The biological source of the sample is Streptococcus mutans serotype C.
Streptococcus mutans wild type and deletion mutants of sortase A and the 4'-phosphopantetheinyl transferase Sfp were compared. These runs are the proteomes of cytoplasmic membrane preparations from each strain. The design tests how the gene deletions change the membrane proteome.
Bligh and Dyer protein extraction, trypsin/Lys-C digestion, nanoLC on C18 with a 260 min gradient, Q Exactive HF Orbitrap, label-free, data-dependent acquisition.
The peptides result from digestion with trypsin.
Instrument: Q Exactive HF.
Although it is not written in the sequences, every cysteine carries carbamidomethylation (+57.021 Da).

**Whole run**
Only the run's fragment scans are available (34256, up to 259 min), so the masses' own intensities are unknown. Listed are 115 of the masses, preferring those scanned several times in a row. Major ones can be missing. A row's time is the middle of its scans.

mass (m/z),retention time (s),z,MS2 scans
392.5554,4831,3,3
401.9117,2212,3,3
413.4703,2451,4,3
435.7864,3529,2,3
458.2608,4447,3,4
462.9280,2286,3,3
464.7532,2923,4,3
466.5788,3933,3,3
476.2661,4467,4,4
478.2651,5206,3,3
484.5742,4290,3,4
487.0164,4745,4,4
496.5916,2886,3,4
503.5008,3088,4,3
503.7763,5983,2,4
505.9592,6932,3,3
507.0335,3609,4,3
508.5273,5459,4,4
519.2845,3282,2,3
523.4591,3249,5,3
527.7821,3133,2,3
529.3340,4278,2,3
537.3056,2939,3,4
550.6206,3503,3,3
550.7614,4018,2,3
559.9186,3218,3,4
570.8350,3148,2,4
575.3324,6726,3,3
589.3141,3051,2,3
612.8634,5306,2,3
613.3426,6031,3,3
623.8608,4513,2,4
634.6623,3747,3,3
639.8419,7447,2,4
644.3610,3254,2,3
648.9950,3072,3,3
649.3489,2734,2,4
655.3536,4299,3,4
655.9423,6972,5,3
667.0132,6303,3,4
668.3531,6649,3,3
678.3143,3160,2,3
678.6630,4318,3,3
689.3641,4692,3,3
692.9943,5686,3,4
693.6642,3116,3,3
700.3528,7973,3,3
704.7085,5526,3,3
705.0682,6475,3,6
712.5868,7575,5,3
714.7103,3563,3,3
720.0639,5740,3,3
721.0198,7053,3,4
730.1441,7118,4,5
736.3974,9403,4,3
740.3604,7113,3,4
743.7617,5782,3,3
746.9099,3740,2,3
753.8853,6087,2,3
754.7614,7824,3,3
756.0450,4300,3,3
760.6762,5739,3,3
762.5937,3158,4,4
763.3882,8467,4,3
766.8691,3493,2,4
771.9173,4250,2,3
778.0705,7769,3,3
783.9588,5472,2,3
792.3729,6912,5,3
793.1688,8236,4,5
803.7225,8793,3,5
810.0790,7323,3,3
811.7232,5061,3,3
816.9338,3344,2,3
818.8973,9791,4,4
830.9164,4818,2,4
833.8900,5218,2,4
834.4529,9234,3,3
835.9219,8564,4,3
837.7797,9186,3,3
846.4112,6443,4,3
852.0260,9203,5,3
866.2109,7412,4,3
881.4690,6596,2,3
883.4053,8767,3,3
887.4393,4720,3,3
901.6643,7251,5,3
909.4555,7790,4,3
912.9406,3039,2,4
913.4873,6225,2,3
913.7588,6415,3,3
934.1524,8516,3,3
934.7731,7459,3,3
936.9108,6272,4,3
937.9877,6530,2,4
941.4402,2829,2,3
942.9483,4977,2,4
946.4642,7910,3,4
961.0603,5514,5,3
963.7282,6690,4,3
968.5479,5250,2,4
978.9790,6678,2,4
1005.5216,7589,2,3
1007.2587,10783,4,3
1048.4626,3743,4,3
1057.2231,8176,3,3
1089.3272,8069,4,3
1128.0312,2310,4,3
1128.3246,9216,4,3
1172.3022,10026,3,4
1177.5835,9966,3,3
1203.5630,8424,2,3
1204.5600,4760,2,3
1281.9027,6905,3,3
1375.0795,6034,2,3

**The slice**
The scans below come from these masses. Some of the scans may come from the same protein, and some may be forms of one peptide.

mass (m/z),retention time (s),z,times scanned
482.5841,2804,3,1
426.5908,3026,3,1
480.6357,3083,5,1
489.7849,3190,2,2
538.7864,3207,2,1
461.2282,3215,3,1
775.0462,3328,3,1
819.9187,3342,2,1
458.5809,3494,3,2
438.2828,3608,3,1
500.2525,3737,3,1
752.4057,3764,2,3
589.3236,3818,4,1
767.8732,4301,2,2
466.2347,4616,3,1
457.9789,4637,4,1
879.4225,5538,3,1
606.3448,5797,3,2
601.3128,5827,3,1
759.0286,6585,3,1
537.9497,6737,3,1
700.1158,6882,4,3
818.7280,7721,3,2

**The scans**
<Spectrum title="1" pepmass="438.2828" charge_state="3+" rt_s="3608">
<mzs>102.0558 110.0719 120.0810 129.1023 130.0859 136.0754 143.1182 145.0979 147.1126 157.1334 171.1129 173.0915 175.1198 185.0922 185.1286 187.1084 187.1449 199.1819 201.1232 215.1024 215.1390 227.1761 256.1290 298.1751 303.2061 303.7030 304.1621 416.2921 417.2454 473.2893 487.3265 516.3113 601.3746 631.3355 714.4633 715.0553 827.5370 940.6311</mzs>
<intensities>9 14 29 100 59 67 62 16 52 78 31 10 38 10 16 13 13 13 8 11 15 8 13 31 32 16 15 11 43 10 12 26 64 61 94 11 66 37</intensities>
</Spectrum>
Labelled peaks:
y1: 147.11
y3: 416.29
y4: 487.33
y5: 601.37
y6: 714.46
y7: 827.54
y8: 940.63
b2: 171.11
y1-H2O: 129.10
y1-NH3: 130.09
a2: 143.12
int AT-CO: 145.10
int AI-CO: 157.13
int AT: 173.09
int AI: 185.13
int TL-CO: 187.14
int LL-CO: 199.18
int TL: 215.14
int LL: 227.18
Candidates: {"VATTLLLNAIRK": "99%"}
Source protein: SatD (satD, Q9F2G1)

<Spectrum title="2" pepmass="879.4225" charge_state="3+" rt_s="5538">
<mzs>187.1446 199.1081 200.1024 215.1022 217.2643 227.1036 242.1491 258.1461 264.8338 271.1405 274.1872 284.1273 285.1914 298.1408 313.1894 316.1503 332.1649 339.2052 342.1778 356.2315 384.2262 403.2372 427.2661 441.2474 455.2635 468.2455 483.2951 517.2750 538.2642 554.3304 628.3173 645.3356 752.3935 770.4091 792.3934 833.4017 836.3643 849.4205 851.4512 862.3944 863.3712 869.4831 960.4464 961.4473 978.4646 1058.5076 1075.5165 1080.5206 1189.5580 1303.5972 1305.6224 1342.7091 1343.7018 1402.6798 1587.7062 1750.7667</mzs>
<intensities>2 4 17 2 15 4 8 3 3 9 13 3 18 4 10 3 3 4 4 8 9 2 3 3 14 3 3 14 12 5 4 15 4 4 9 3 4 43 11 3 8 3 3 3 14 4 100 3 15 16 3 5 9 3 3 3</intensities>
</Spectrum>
Labelled peaks:
y2: 274.19
y3: 403.24
y4: 517.28
y5: 645.34
y6: 792.39
y7: 849.42
y8: 978.46
y9: 1075.52
y9^2: 538.26
y10: 1189.56
y11: 1303.60
y12: 1402.68
b3: 200.10
b4: 313.19
b5: 384.23
b6: 455.26
b7: 554.33
b9: 770.41
b10: 869.48
y5-NH3: 628.32
y8-H2O: 960.45
y8-NH3: 961.45
y9-NH3: 1058.51
y14-NH3: 1587.71
y15-NH3: 1750.77
b9-H2O: 752.39
b10-H2O: 851.45
a4: 285.19
a5: 356.23
a6: 427.27
int PE-CO: 199.11
int VD: 215.10
int PE: 227.10
int AGI: 242.15
int PEG: 284.13
int VDT-H2O: 298.14
int VDT: 316.15
Candidates: {"AAGIAAVDTVYSDVNNPEGFQNEVR": "99%"}
Source protein: Citrate lyase subunit beta (citE, A0AAX1K3W3)

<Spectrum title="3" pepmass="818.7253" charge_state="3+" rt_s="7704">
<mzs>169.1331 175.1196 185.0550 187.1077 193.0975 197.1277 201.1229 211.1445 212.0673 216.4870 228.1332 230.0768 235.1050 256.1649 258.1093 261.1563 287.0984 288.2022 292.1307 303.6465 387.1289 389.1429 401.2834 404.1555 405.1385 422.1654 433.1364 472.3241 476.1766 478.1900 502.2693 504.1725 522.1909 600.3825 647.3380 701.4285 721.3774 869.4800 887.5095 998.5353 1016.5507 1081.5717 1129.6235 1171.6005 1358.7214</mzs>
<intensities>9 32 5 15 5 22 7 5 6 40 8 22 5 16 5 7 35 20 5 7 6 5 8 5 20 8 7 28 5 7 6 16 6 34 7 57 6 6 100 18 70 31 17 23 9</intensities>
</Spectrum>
Labelled peaks: none made
Candidates: none found

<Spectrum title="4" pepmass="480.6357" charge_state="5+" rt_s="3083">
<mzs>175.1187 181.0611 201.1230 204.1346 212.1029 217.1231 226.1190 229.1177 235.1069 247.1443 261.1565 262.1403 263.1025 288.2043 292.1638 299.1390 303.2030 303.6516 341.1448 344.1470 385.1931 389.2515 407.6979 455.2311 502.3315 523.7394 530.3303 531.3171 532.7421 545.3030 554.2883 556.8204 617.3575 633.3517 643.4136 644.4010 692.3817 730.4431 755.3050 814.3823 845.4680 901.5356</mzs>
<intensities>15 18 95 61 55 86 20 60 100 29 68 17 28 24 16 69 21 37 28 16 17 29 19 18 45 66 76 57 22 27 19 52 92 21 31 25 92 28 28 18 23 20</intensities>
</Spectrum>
Labelled peaks:
y2: 261.16
y3: 389.25
y4: 502.33
y5: 617.36
y6: 730.44
y7: 845.47
y9^2: 554.29
b2: 292.16
b7: 814.38
b7^2: 407.70
b9^2: 532.74
b9-H2O^2: 523.74
int VED: 344.15
Candidates: {"KYPNSSHYSVEDFDLDIKNK": "99%"}
Source protein: Multiple sugar-binding transport ATP-binding protein MsmK (msmK, Q00752)

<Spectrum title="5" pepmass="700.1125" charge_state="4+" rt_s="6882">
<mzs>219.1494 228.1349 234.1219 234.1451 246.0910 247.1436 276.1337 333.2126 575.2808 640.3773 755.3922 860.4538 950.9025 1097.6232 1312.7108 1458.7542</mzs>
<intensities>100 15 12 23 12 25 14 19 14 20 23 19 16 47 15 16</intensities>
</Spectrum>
Labelled peaks:
y2: 234.15
y3: 333.21
y6: 640.38
y10: 1097.62
y15^2: 860.45
b2: 247.14
a2: 219.15
int VAG: 228.13
int MN: 246.09
int AGF: 276.13
Candidates: {"FVAGFIGSPAMNFFDVTIKDGHLVSK": "90%"}
Source protein: Multiple sugar-binding transport ATP-binding protein MsmK (msmK, Q00752)

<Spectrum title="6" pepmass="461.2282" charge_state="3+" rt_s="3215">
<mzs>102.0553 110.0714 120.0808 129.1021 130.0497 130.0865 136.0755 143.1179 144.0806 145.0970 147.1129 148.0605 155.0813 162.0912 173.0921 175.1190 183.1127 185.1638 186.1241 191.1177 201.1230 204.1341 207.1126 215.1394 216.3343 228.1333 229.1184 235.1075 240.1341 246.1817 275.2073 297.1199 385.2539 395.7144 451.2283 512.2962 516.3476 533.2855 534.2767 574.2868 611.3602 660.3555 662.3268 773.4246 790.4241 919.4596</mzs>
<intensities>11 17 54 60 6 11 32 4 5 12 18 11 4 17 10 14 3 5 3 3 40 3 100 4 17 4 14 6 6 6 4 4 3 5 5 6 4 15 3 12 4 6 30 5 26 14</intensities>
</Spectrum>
Labelled peaks:
y1: 175.12
y4: 533.29
y5: 662.33
y6: 790.42
y6^2: 395.71
y7: 919.46
y9^2: 574.29
b2: 235.11
y7-H2O^2: 451.23
a2: 207.11
int DL-CO: 201.12
int NL: 228.13
int DL: 229.12
imm E: 102.06
imm F: 120.08
Candidates: {"SFDLEKENLMR": "90%"}
Source protein: Insulinase family protein (IGS65_007540, A0AAX1K1J2)

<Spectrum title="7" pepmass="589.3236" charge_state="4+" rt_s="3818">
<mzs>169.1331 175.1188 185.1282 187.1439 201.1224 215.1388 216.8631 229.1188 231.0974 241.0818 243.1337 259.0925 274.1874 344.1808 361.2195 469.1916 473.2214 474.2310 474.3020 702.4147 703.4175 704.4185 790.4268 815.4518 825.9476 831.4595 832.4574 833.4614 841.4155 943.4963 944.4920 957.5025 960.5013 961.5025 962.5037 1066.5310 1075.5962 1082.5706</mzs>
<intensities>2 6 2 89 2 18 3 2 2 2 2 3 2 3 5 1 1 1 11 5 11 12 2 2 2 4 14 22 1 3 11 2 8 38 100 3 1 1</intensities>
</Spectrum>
Labelled peaks:
y1: 175.12
y2: 274.19
y4: 474.30
y6: 702.41
b2: 215.14
a2: 187.14
y6 13C: 703.42
Candidates: {"TLVHFALKTFDYSKVETVVR isolated at M+1": "80%"}
Source protein: Citrate lyase subunit beta (citE, A0AAX1K3W3), if the peptide is right

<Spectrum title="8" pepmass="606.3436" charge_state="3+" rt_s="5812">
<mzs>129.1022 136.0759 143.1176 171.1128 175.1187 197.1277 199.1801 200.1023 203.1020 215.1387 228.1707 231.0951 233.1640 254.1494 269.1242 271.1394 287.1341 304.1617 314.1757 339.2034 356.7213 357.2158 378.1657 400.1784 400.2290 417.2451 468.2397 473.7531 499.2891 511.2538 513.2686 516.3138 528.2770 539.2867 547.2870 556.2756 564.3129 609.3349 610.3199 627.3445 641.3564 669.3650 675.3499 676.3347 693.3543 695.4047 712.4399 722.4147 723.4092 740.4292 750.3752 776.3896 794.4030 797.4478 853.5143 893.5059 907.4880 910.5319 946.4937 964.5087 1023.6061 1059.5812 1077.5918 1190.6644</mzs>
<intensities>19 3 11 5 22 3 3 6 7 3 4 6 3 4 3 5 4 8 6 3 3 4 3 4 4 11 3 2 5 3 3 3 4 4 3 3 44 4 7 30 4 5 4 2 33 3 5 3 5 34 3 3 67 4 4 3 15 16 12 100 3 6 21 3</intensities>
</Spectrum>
Labelled peaks:
y1: 175.12
y2: 304.16
y3: 417.25
y4: 564.31
y5: 693.35
y6: 794.40
y7: 907.49
y8: 964.51
y9: 1077.59
b2: 228.17
b3: 357.22
b5: 499.29
b6: 627.34
b6^2: 314.18
b7: 740.43
b8: 853.51
b9: 910.53
y2-NH3: 287.13
y4-NH3: 547.29
y5-H2O: 675.35
y5-NH3: 676.33
y6-H2O: 776.39
y8-H2O: 946.49
y8-H2O^2: 473.75
y9-H2O: 1059.58
b3-H2O: 339.20
b6-H2O: 609.33
b6-NH3: 610.32
b7-H2O: 722.41
b7-NH3: 723.41
b9-NH3: 893.51
int LG-CO: 143.12
int LG: 171.11
int LT-H2O: 197.13
int AQ: 200.10
int TE-CO: 203.10
int LT: 215.14
int TE: 231.10
int AAQ: 271.14
int TEF: 378.17
Candidates: {"VKEAAQILGLTEFLER": "95%"}
Source protein: Multiple sugar-binding transport ATP-binding protein MsmK (msmK, Q00752)

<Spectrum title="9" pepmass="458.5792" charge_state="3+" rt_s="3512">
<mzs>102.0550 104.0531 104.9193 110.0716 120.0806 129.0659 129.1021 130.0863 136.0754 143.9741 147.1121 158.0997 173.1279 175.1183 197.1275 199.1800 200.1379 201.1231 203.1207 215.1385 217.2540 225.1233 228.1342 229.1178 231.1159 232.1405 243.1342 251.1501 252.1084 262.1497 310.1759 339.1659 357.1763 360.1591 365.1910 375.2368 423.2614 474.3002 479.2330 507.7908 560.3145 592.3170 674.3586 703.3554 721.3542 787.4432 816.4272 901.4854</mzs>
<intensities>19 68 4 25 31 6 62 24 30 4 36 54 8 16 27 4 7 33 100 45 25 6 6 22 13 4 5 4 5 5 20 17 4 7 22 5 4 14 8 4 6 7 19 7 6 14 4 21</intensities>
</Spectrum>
Labelled peaks:
y1: 147.11
y2: 310.18
y3: 423.26
y4: 560.31
y5: 674.36
y6: 787.44
y7: 901.49
y8^2: 507.79
b2: 231.12
b3: 360.16
y1-H2O: 129.10
y1-NH3: 130.09
a2: 203.12
int LN-CO: 200.14
int VE-CO: 201.12
int EL-CO: 215.14
int EL-H2O: 225.12
int LN: 228.13
int VE: 229.12
int EL: 243.13
int HI: 251.15
int NH: 252.11
int ELN-H2O: 339.17
int ELN: 357.18
int LNH: 365.19
int NLNH: 479.23
imm E: 102.06
imm M: 104.05
imm H: 110.07
imm Y: 136.08
Candidates: {"MVELNLNHIYK": "99%"}
Source protein: Multiple sugar-binding transport ATP-binding protein MsmK (msmK, Q00752)

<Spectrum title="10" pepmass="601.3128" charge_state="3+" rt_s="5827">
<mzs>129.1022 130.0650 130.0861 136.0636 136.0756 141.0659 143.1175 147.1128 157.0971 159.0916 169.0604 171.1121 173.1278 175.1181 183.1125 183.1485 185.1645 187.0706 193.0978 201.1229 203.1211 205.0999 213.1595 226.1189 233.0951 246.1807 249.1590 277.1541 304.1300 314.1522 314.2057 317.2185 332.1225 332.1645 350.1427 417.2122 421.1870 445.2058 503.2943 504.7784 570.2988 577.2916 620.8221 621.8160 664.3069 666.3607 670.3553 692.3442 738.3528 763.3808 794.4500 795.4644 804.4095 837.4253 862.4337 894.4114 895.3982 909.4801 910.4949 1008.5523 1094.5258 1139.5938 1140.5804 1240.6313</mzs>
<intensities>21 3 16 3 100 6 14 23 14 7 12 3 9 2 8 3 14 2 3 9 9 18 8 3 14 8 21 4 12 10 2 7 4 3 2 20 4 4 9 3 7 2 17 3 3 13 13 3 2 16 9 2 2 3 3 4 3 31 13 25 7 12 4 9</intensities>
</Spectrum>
Labelled peaks:
y1: 147.11
y2: 246.18
y3: 317.22
y4: 503.29
y5: 666.36
y6: 794.45
y7: 909.48
y8: 1008.55
y8^2: 504.78
y9: 1139.59
y9^2: 570.30
y10: 1240.63
y10^2: 620.82
y11^2: 670.36
b2: 187.07
y1-H2O: 129.10
y1-NH3: 130.09
b2-H2O: 169.06
b3-H2O: 332.12
b4-H2O: 445.21
int AV-CO: 143.12
int AV: 171.11
int VT-CO: 173.13
int VT-H2O: 183.11
int IV-CO: 185.16
int VT: 201.12
int TM-CO: 205.10
int IV: 213.16
int TM: 233.10
int YI-CO: 249.16
int YI: 277.15
int VTM-H2O: 314.15
int IVT: 314.21
int VTM: 332.16
int YWA: 421.19
imm Y: 136.08
imm W: 159.09
Candidates: {"EGYIVTMVDKYWAVK": "99%"}
Source protein: HD domain-containing protein (IGS65_000170, A0AAX1K2F2)

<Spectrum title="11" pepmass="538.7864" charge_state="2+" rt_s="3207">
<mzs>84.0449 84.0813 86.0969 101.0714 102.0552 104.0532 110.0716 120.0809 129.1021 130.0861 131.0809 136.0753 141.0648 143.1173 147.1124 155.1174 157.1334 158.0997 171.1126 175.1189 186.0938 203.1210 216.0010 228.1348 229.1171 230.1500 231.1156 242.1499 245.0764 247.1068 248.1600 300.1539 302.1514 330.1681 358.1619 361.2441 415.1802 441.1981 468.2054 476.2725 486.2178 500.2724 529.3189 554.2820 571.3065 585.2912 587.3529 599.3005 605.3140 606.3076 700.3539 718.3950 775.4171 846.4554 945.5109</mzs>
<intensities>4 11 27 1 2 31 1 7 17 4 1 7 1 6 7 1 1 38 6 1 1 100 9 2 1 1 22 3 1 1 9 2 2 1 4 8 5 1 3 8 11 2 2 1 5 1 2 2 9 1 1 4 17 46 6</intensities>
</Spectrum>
Labelled peaks:
y1: 147.11
y2: 248.16
y3: 361.24
y4: 476.27
y5: 605.31
y6: 718.40
y7: 775.42
y8: 846.46
b2: 231.12
b3: 302.15
y1-H2O: 129.10
y1-NH3: 130.09
y2-H2O: 230.15
a2: 203.12
int VA-CO: 143.12
int VA: 171.11
int VAG: 228.13
int DI: 229.12
int AGL: 242.15
int ED: 245.08
int GLE: 300.15
int LED: 358.16
int GLED: 415.18
imm E-H2O: 84.04
imm K-NH3: 84.08
imm L/I: 86.10
imm E: 102.06
imm M: 104.05
Candidates: {"MVAGLEDITK": "99%"}
Source protein: Multiple sugar-binding transport ATP-binding protein MsmK (msmK, Q00752)

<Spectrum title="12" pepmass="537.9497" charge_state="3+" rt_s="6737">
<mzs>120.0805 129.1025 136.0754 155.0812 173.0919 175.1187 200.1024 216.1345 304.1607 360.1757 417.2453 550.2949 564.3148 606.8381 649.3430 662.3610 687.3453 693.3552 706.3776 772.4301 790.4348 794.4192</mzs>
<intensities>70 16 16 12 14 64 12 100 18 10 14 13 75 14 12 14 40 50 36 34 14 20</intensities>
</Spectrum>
Labelled peaks: none made
Candidates: unidentified

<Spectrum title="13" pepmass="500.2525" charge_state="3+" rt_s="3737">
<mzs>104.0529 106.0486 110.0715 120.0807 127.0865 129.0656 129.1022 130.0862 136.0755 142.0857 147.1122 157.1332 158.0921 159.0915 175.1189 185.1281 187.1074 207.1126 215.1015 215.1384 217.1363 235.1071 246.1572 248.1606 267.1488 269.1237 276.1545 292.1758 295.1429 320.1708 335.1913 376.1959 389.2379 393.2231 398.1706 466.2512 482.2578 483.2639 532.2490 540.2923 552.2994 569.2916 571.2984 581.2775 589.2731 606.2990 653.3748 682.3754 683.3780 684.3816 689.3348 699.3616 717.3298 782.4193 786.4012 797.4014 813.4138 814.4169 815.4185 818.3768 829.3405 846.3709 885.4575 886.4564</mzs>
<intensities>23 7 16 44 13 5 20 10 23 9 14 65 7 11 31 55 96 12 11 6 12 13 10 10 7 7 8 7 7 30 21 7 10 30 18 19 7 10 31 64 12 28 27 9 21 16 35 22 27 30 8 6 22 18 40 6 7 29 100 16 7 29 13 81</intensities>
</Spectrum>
Labelled peaks:
y1: 175.12
y2: 246.16
y3: 393.22
y4: 540.29
y5: 653.37
y6: 782.42
b2: 320.17
b4: 532.25
b5: 589.27
b5^2: 295.14
b6: 717.33
b7: 846.37
y1-NH3: 158.09
y3-NH3: 376.20
b7-NH3: 829.34
a2: 292.18
a6: 689.33
a7: 818.38
imm F: 120.08
imm Y: 136.08
Candidates: {"RYPDGQELFFAR": "99%"}
Source protein: Citrate lyase subunit beta (citE, A0AAX1K3W3)
Another precursor seems to contribute: IAMLSFSTK (2+), giving y1 147.11, b2 185.13, y2 248.16, y3 335.19, y4 482.26, y5 569.29, y6 682.38, y7 813.41

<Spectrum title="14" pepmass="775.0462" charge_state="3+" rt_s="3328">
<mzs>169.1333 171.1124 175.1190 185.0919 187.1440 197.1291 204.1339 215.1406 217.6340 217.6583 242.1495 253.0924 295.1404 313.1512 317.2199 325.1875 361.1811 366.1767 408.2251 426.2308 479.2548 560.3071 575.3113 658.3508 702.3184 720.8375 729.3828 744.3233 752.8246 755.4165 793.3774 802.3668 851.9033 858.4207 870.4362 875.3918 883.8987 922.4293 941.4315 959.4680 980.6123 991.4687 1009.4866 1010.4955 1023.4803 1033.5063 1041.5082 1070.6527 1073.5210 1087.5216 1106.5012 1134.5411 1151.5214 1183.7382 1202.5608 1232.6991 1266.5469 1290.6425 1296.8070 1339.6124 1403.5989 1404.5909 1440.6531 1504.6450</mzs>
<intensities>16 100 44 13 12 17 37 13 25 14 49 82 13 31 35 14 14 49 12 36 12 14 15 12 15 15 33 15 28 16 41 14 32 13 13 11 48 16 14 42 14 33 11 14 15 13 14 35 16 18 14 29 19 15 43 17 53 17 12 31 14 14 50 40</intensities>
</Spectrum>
Labelled peaks:
y1: 175.12
y3: 361.18
y5: 575.31
y7: 793.38
y8: 922.43
y9: 1023.48
y10: 1151.52
y11: 1266.55
y12: 1403.60
y12^2: 702.32
y13: 1504.65
y13^2: 752.82
y14^2: 802.37
y15^2: 883.90
y18^2: 1041.51
b2: 171.11
b3: 242.15
y6-CH4SO: 658.35
y7-CH4SO: 729.38
y8-CH4SO: 858.42
y9-CH4SO: 959.47
y11-CH4SO: 1202.56
y12-CH4SO: 1339.61
y13-CH4SO: 1440.65
y13-CH4SO^2: 720.84
y13-NH3^2: 744.32
y15-CH4SO^2: 851.90
y15-NH3^2: 875.39
y18-CH4SO^2: 1009.49
b4-H2O: 325.19
b5-H2O: 426.23
y12 13C: 1404.59
Candidates: {"IGATTIYVTHDQTEAM(ox)TLADR": "99%"}
Source protein: Multiple sugar-binding transport ATP-binding protein MsmK (msmK, Q00752)

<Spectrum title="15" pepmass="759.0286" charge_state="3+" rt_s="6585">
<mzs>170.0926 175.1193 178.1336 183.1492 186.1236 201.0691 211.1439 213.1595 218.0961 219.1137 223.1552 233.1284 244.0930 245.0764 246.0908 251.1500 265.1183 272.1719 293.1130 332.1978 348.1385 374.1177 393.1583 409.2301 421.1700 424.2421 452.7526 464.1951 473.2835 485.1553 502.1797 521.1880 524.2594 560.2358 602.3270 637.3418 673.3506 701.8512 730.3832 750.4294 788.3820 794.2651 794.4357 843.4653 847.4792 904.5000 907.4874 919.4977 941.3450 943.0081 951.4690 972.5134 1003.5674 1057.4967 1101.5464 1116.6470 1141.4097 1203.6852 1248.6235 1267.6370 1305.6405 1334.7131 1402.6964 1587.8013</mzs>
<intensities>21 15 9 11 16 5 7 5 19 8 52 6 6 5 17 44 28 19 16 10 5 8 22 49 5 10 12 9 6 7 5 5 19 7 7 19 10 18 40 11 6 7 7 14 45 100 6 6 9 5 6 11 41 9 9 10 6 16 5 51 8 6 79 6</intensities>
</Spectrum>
Labelled peaks:
y1: 175.12
y2: 272.17
y3: 409.23
y4: 524.26
y5: 637.34
y6: 750.43
y7: 847.48
y7^2: 424.24
y8: 904.50
y8^2: 452.75
y9: 1003.57
y10: 1116.65
y11: 1203.69
y12: 1334.71
b2: 293.11
b3: 421.17
b7: 941.35
b9-H2O: 1141.41
a2: 265.12
int PL-CO: 183.15
int PL: 211.14
int LV: 213.16
int QD: 244.09
int DE: 245.08
int DEE: 374.12
int EQDE: 502.18
int DEEF: 521.19
Candidates: {"YEQDEEFMSLVGPLIDHPR": "99%"}
Source protein: HD domain-containing protein (IGS65_000170, A0AAX1K2F2)

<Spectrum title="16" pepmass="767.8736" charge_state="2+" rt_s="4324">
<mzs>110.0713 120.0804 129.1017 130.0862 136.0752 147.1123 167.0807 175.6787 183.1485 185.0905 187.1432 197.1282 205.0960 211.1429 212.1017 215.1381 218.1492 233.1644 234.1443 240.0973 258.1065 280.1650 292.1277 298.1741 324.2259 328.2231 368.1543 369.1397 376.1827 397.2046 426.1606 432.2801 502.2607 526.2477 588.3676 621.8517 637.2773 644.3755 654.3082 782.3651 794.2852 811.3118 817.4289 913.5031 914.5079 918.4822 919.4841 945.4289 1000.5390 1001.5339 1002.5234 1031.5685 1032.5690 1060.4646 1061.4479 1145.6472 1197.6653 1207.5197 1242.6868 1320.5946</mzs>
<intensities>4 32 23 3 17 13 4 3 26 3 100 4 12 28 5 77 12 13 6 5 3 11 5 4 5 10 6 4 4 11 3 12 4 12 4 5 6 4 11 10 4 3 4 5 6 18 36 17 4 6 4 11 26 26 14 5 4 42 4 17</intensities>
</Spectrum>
Labelled peaks:
y1: 147.11
y2: 234.14
y3: 397.20
y4: 526.25
y5: 654.31
y6: 782.37
y7: 945.43
y8: 1060.46
y9: 1207.52
y10: 1320.59
b2: 215.14
b3: 328.22
y1-H2O: 129.10
y1-NH3: 130.09
y5-NH3: 637.28
b2-H2O: 197.13
a2: 187.14
int QE-H2O: 240.10
int QE: 258.11
int YQ: 292.13
int IFD: 376.18
imm F: 120.08
imm Y: 136.08
Candidates: {"TLIFDYQQEYSK": "99%"}
Source protein: Insulinase family protein (IGS65_007540, A0AAX1K1J2)

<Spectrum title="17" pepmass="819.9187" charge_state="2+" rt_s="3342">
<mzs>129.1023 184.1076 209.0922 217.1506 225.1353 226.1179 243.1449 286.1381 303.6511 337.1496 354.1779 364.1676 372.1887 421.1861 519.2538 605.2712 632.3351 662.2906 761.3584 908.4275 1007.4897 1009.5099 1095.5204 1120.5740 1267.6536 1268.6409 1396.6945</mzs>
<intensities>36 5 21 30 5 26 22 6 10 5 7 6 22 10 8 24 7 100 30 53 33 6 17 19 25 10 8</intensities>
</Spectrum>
Labelled peaks:
y3: 364.17
y4: 421.19
y6: 605.27
y7: 662.29
y8: 761.36
y9: 908.43
y10: 1007.49
y11: 1120.57
y12: 1267.65
y13: 1396.69
b2: 243.14
b3: 372.19
b4: 519.25
b5: 632.34
y1-H2O: 129.10
b2-H2O: 225.14
b2-NH3: 226.12
b3-H2O: 354.18
Candidates: {"NKEFIVFVGPSGCGK": "99%"}
Source protein: Multiple sugar-binding transport ATP-binding protein MsmK (msmK, Q00752)

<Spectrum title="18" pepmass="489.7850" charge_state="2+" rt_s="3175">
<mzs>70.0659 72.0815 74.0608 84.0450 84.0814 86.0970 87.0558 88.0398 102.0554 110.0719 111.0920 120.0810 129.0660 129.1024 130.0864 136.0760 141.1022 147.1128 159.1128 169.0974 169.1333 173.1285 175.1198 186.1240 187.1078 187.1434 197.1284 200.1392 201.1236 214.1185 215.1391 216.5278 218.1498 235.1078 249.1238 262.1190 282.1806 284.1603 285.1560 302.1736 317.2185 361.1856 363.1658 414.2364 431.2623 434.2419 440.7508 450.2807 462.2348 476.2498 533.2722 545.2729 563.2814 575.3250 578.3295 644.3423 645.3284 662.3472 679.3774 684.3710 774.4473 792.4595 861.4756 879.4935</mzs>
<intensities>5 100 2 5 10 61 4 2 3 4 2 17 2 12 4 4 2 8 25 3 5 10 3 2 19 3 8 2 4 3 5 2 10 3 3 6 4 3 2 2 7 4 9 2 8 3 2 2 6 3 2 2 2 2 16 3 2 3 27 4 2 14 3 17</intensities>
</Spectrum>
Labelled peaks:
y1: 147.11
y2: 218.15
y3: 317.22
y4: 431.26
y5: 578.33
y6: 679.38
y7: 792.46
y8: 879.49
b2: 187.11
b6: 662.35
y1-H2O: 129.10
y1-NH3: 130.09
y2-H2O: 200.14
y2-NH3: 201.12
y4-NH3: 414.24
y7-H2O: 774.45
y8-H2O: 861.48
b2-H2O: 169.10
b3-H2O: 282.18
b6-H2O: 644.34
b6-NH3: 645.33
a2: 159.11
int NV-CO: 186.12
int LT-CO: 187.14
int LT-H2O: 197.13
int NV: 214.12
int LT: 215.14
int TF: 249.12
int FN: 262.12
int SLT-H2O: 284.16
int NVA: 285.16
int SLT: 302.17
int FNV: 361.19
int TFN: 363.17
int TFNV: 462.23
int LTFN: 476.25
imm V: 72.08
imm T: 74.06
imm K-NH3: 84.08
imm L/I: 86.10
imm N: 87.06
imm F: 120.08
Candidates: {"VSLTFNVAK": "99%"}
Source protein: Multiple sugar-binding transport ATP-binding protein MsmK (msmK, Q00752)

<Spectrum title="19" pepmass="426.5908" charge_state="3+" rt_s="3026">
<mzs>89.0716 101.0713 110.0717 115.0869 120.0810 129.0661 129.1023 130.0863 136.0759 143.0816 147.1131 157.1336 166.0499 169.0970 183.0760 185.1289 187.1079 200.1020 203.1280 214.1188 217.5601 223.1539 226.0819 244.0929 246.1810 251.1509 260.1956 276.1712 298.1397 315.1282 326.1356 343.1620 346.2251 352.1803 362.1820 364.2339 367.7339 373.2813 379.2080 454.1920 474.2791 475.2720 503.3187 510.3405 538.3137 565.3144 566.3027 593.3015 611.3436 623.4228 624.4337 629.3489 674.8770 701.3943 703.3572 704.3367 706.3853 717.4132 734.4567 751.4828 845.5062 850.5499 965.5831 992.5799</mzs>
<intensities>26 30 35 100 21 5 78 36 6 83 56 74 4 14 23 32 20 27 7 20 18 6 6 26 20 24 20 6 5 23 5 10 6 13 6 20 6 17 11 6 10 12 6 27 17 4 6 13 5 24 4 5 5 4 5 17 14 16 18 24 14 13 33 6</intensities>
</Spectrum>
Labelled peaks:
y1: 147.11
y2: 260.20
y3: 373.28
y4: 510.34
y5: 623.42
y6: 751.48
y7: 850.55
y8: 965.58
b2: 185.13
y1-H2O: 129.10
y1-NH3: 130.09
y6-NH3: 734.46
y6-NH3^2: 367.73
y9-H2O^2: 538.31
a2: 157.13
int AQD: 315.13
int QDV: 343.16
int LHL: 364.23
int QLH: 379.21
imm Q: 101.07
imm H: 110.07
Candidates: {"LAQDVQLHLLK": "99%"}
Source protein: Insulinase family protein (IGS65_007540, A0AAX1K1J2)

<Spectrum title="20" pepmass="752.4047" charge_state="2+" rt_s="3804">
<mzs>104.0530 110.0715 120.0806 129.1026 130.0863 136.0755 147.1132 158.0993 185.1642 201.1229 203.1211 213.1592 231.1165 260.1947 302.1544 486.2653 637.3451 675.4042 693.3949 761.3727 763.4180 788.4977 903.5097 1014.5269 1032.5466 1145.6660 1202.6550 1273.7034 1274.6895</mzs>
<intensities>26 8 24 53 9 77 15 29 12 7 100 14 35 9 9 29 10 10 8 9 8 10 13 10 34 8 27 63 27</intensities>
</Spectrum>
Against scan 11, this peptide measures about 427.24 Da heavier. The peaks in common include scan 11's b2, b3 and y1. Shifted by that mass: that scan's y2 to 675.40 (y6 here), y3 to 788.50 (y7 here), y4 to 903.51 (y8 here), y5 to 1032.55 (y9 here), y7 to 1202.66 (y11 here).
Labelled peaks:
y1: 147.11
y2: 260.19
y6: 675.40
y7: 788.50
y8: 903.51
y9: 1032.55
y11: 1202.66
y12: 1273.70
y12^2: 637.35
b2: 231.12
b3: 302.15
y1-H2O: 129.10
y1-NH3: 130.09
y9-H2O: 1014.53
a2: 203.12
imm M: 104.05
Candidates: {"MVAGLEDITKGELK": "99%"}
Source protein: Multiple sugar-binding transport ATP-binding protein MsmK (msmK, Q00752)

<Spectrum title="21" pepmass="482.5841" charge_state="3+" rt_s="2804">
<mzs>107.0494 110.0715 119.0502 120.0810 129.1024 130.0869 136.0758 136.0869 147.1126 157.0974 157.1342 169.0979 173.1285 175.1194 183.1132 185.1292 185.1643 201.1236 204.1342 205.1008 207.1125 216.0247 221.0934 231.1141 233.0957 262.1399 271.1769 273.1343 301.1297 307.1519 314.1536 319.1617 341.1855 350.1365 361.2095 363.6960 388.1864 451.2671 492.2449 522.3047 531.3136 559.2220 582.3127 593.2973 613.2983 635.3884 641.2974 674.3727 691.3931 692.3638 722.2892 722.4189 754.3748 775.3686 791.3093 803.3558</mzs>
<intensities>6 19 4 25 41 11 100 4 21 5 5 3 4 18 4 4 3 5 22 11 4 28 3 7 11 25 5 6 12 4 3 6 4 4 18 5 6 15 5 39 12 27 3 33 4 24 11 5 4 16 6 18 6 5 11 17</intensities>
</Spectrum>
Labelled peaks:
y1: 147.11
y2: 262.14
y3: 361.21
y4: 492.24
y5: 593.30
y6: 692.36
b5: 641.30
b6: 754.37
y1-H2O: 129.10
y1-NH3: 130.09
a5: 613.30
int EGY: 350.14
imm Y: 136.08
Candidates: {"YKEGYIVTMVDK": "99%"}
Source protein: HD domain-containing protein (IGS65_000170, A0AAX1K2F2)
Another precursor seems to contribute: HYGSNYSIAYLR (3+), giving y1 175.12, b2 301.13, y3 451.27, y4 522.30, b5 559.22, y5 635.39, b6 722.29, y6 722.42

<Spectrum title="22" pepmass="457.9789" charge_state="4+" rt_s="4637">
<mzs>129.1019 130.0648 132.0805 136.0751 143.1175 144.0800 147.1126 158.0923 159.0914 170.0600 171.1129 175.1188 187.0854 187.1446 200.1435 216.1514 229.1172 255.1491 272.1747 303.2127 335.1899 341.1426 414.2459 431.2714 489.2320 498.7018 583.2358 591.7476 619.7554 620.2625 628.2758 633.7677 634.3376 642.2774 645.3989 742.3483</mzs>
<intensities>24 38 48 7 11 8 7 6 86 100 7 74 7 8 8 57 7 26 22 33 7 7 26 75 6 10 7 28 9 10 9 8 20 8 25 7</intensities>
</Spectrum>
Labelled peaks: none made
Candidates: unassigned

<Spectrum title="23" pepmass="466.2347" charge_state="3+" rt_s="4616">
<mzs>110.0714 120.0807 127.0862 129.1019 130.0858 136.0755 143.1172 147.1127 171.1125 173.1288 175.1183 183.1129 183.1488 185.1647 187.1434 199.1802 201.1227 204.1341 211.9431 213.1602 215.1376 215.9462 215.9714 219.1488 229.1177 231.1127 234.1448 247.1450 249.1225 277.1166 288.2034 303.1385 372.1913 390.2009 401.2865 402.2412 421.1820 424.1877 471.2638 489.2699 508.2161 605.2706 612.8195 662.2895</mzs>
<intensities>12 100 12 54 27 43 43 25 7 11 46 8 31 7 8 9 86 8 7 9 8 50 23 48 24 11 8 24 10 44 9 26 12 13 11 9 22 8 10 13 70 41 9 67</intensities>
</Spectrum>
Against scan 17, this peptide measures about 242.14 Da lighter. The peaks in common include scan 17's y4, y6 and y7. Shifted by that mass: scan 17's b4 to 277.12 (b2 here), b5 to 390.20 (b3 here).
Labelled peaks:
y1: 147.11
y2: 204.13
y4: 421.18
y5: 508.22
y6: 605.27
y6^2: 303.14
y7: 662.29
b2: 277.12
b3: 390.20
b4: 489.27
y1-H2O: 129.10
y1-NH3: 130.09
b3-H2O: 372.19
b4-H2O: 471.26
a2: 249.12
int IV-CO: 185.16
int IV: 213.16
int VF-CO: 219.15
int VF: 247.15
imm F: 120.08
Candidates: {"EFIVFVGPSGCGK": "99%"}
Source protein: Multiple sugar-binding transport ATP-binding protein MsmK (msmK, Q00752)

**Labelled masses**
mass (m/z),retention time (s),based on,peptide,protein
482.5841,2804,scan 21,YKEGYIVTMVDK,HD domain-containing protein (A0AAX1K2F2)
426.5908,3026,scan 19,LAQDVQLHLLK,Insulinase family protein (A0AAX1K1J2)
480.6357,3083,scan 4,KYPNSSHYSVEDFDLDIKNK,msmK
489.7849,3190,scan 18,VSLTFNVAK,msmK
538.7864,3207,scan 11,MVAGLEDITK,msmK
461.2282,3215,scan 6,SFDLEKENLMR,Insulinase family protein (A0AAX1K1J2)
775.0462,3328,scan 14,IGATTIYVTHDQTEAM(ox)TLADR,msmK
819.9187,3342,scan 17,NKEFIVFVGPSGCGK,msmK
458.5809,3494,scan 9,MVELNLNHIYK,msmK
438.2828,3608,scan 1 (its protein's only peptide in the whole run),VATTLLLNAIRK,satD (rests on one peptide)
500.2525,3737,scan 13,RYPDGQELFFAR,citE
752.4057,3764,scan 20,MVAGLEDITKGELK,msmK
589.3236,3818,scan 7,TLVHFALKTFDYSKVETVVR isolated at M+1 (uncertain),"citE, if the peptide is right"
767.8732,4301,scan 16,TLIFDYQQEYSK,Insulinase family protein (A0AAX1K1J2)
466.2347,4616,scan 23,EFIVFVGPSGCGK,msmK
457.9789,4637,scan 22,unassigned,-
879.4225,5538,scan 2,AAGIAAVDTVYSDVNNPEGFQNEVR,citE
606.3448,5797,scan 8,VKEAAQILGLTEFLER,msmK
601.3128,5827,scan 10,EGYIVTMVDKYWAVK,HD domain-containing protein (A0AAX1K2F2)
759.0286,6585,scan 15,YEQDEEFMSLVGPLIDHPR,HD domain-containing protein (A0AAX1K2F2)
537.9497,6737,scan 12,unassigned,-
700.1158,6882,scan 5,FVAGFIGSPAMNFFDVTIKDGHLVSK,msmK
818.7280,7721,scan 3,unassigned,-

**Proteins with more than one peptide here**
- Scans 2 and 13: 2 peptides of Citrate lyase subunit beta (citE, A0AAX1K3W3). These scans cover residues 165-176 and 185-209 of its 300 residues. Scan 7 may belong here too.
- Scans 4, 5, 8, 9, 11, 14, 17, 18, 20 and 23: 10 peptides of Multiple sugar-binding transport ATP-binding protein MsmK (msmK, Q00752). These scans cover residues 1-44, 50-63, 116-131, 185-205, 241-266 and 356-364 of its 377 residues.
- Scans 6, 16 and 19: 3 peptides of Insulinase family protein (IGS65_007540, A0AAX1K1J2). These scans cover residues 3-13, 127-137 and 224-235 of its 415 residues.
- Scans 10, 15 and 21: 3 peptides of HD domain-containing protein (IGS65_000170, A0AAX1K2F2). These scans cover residues 4-22 and 125-141 of its 167 residues.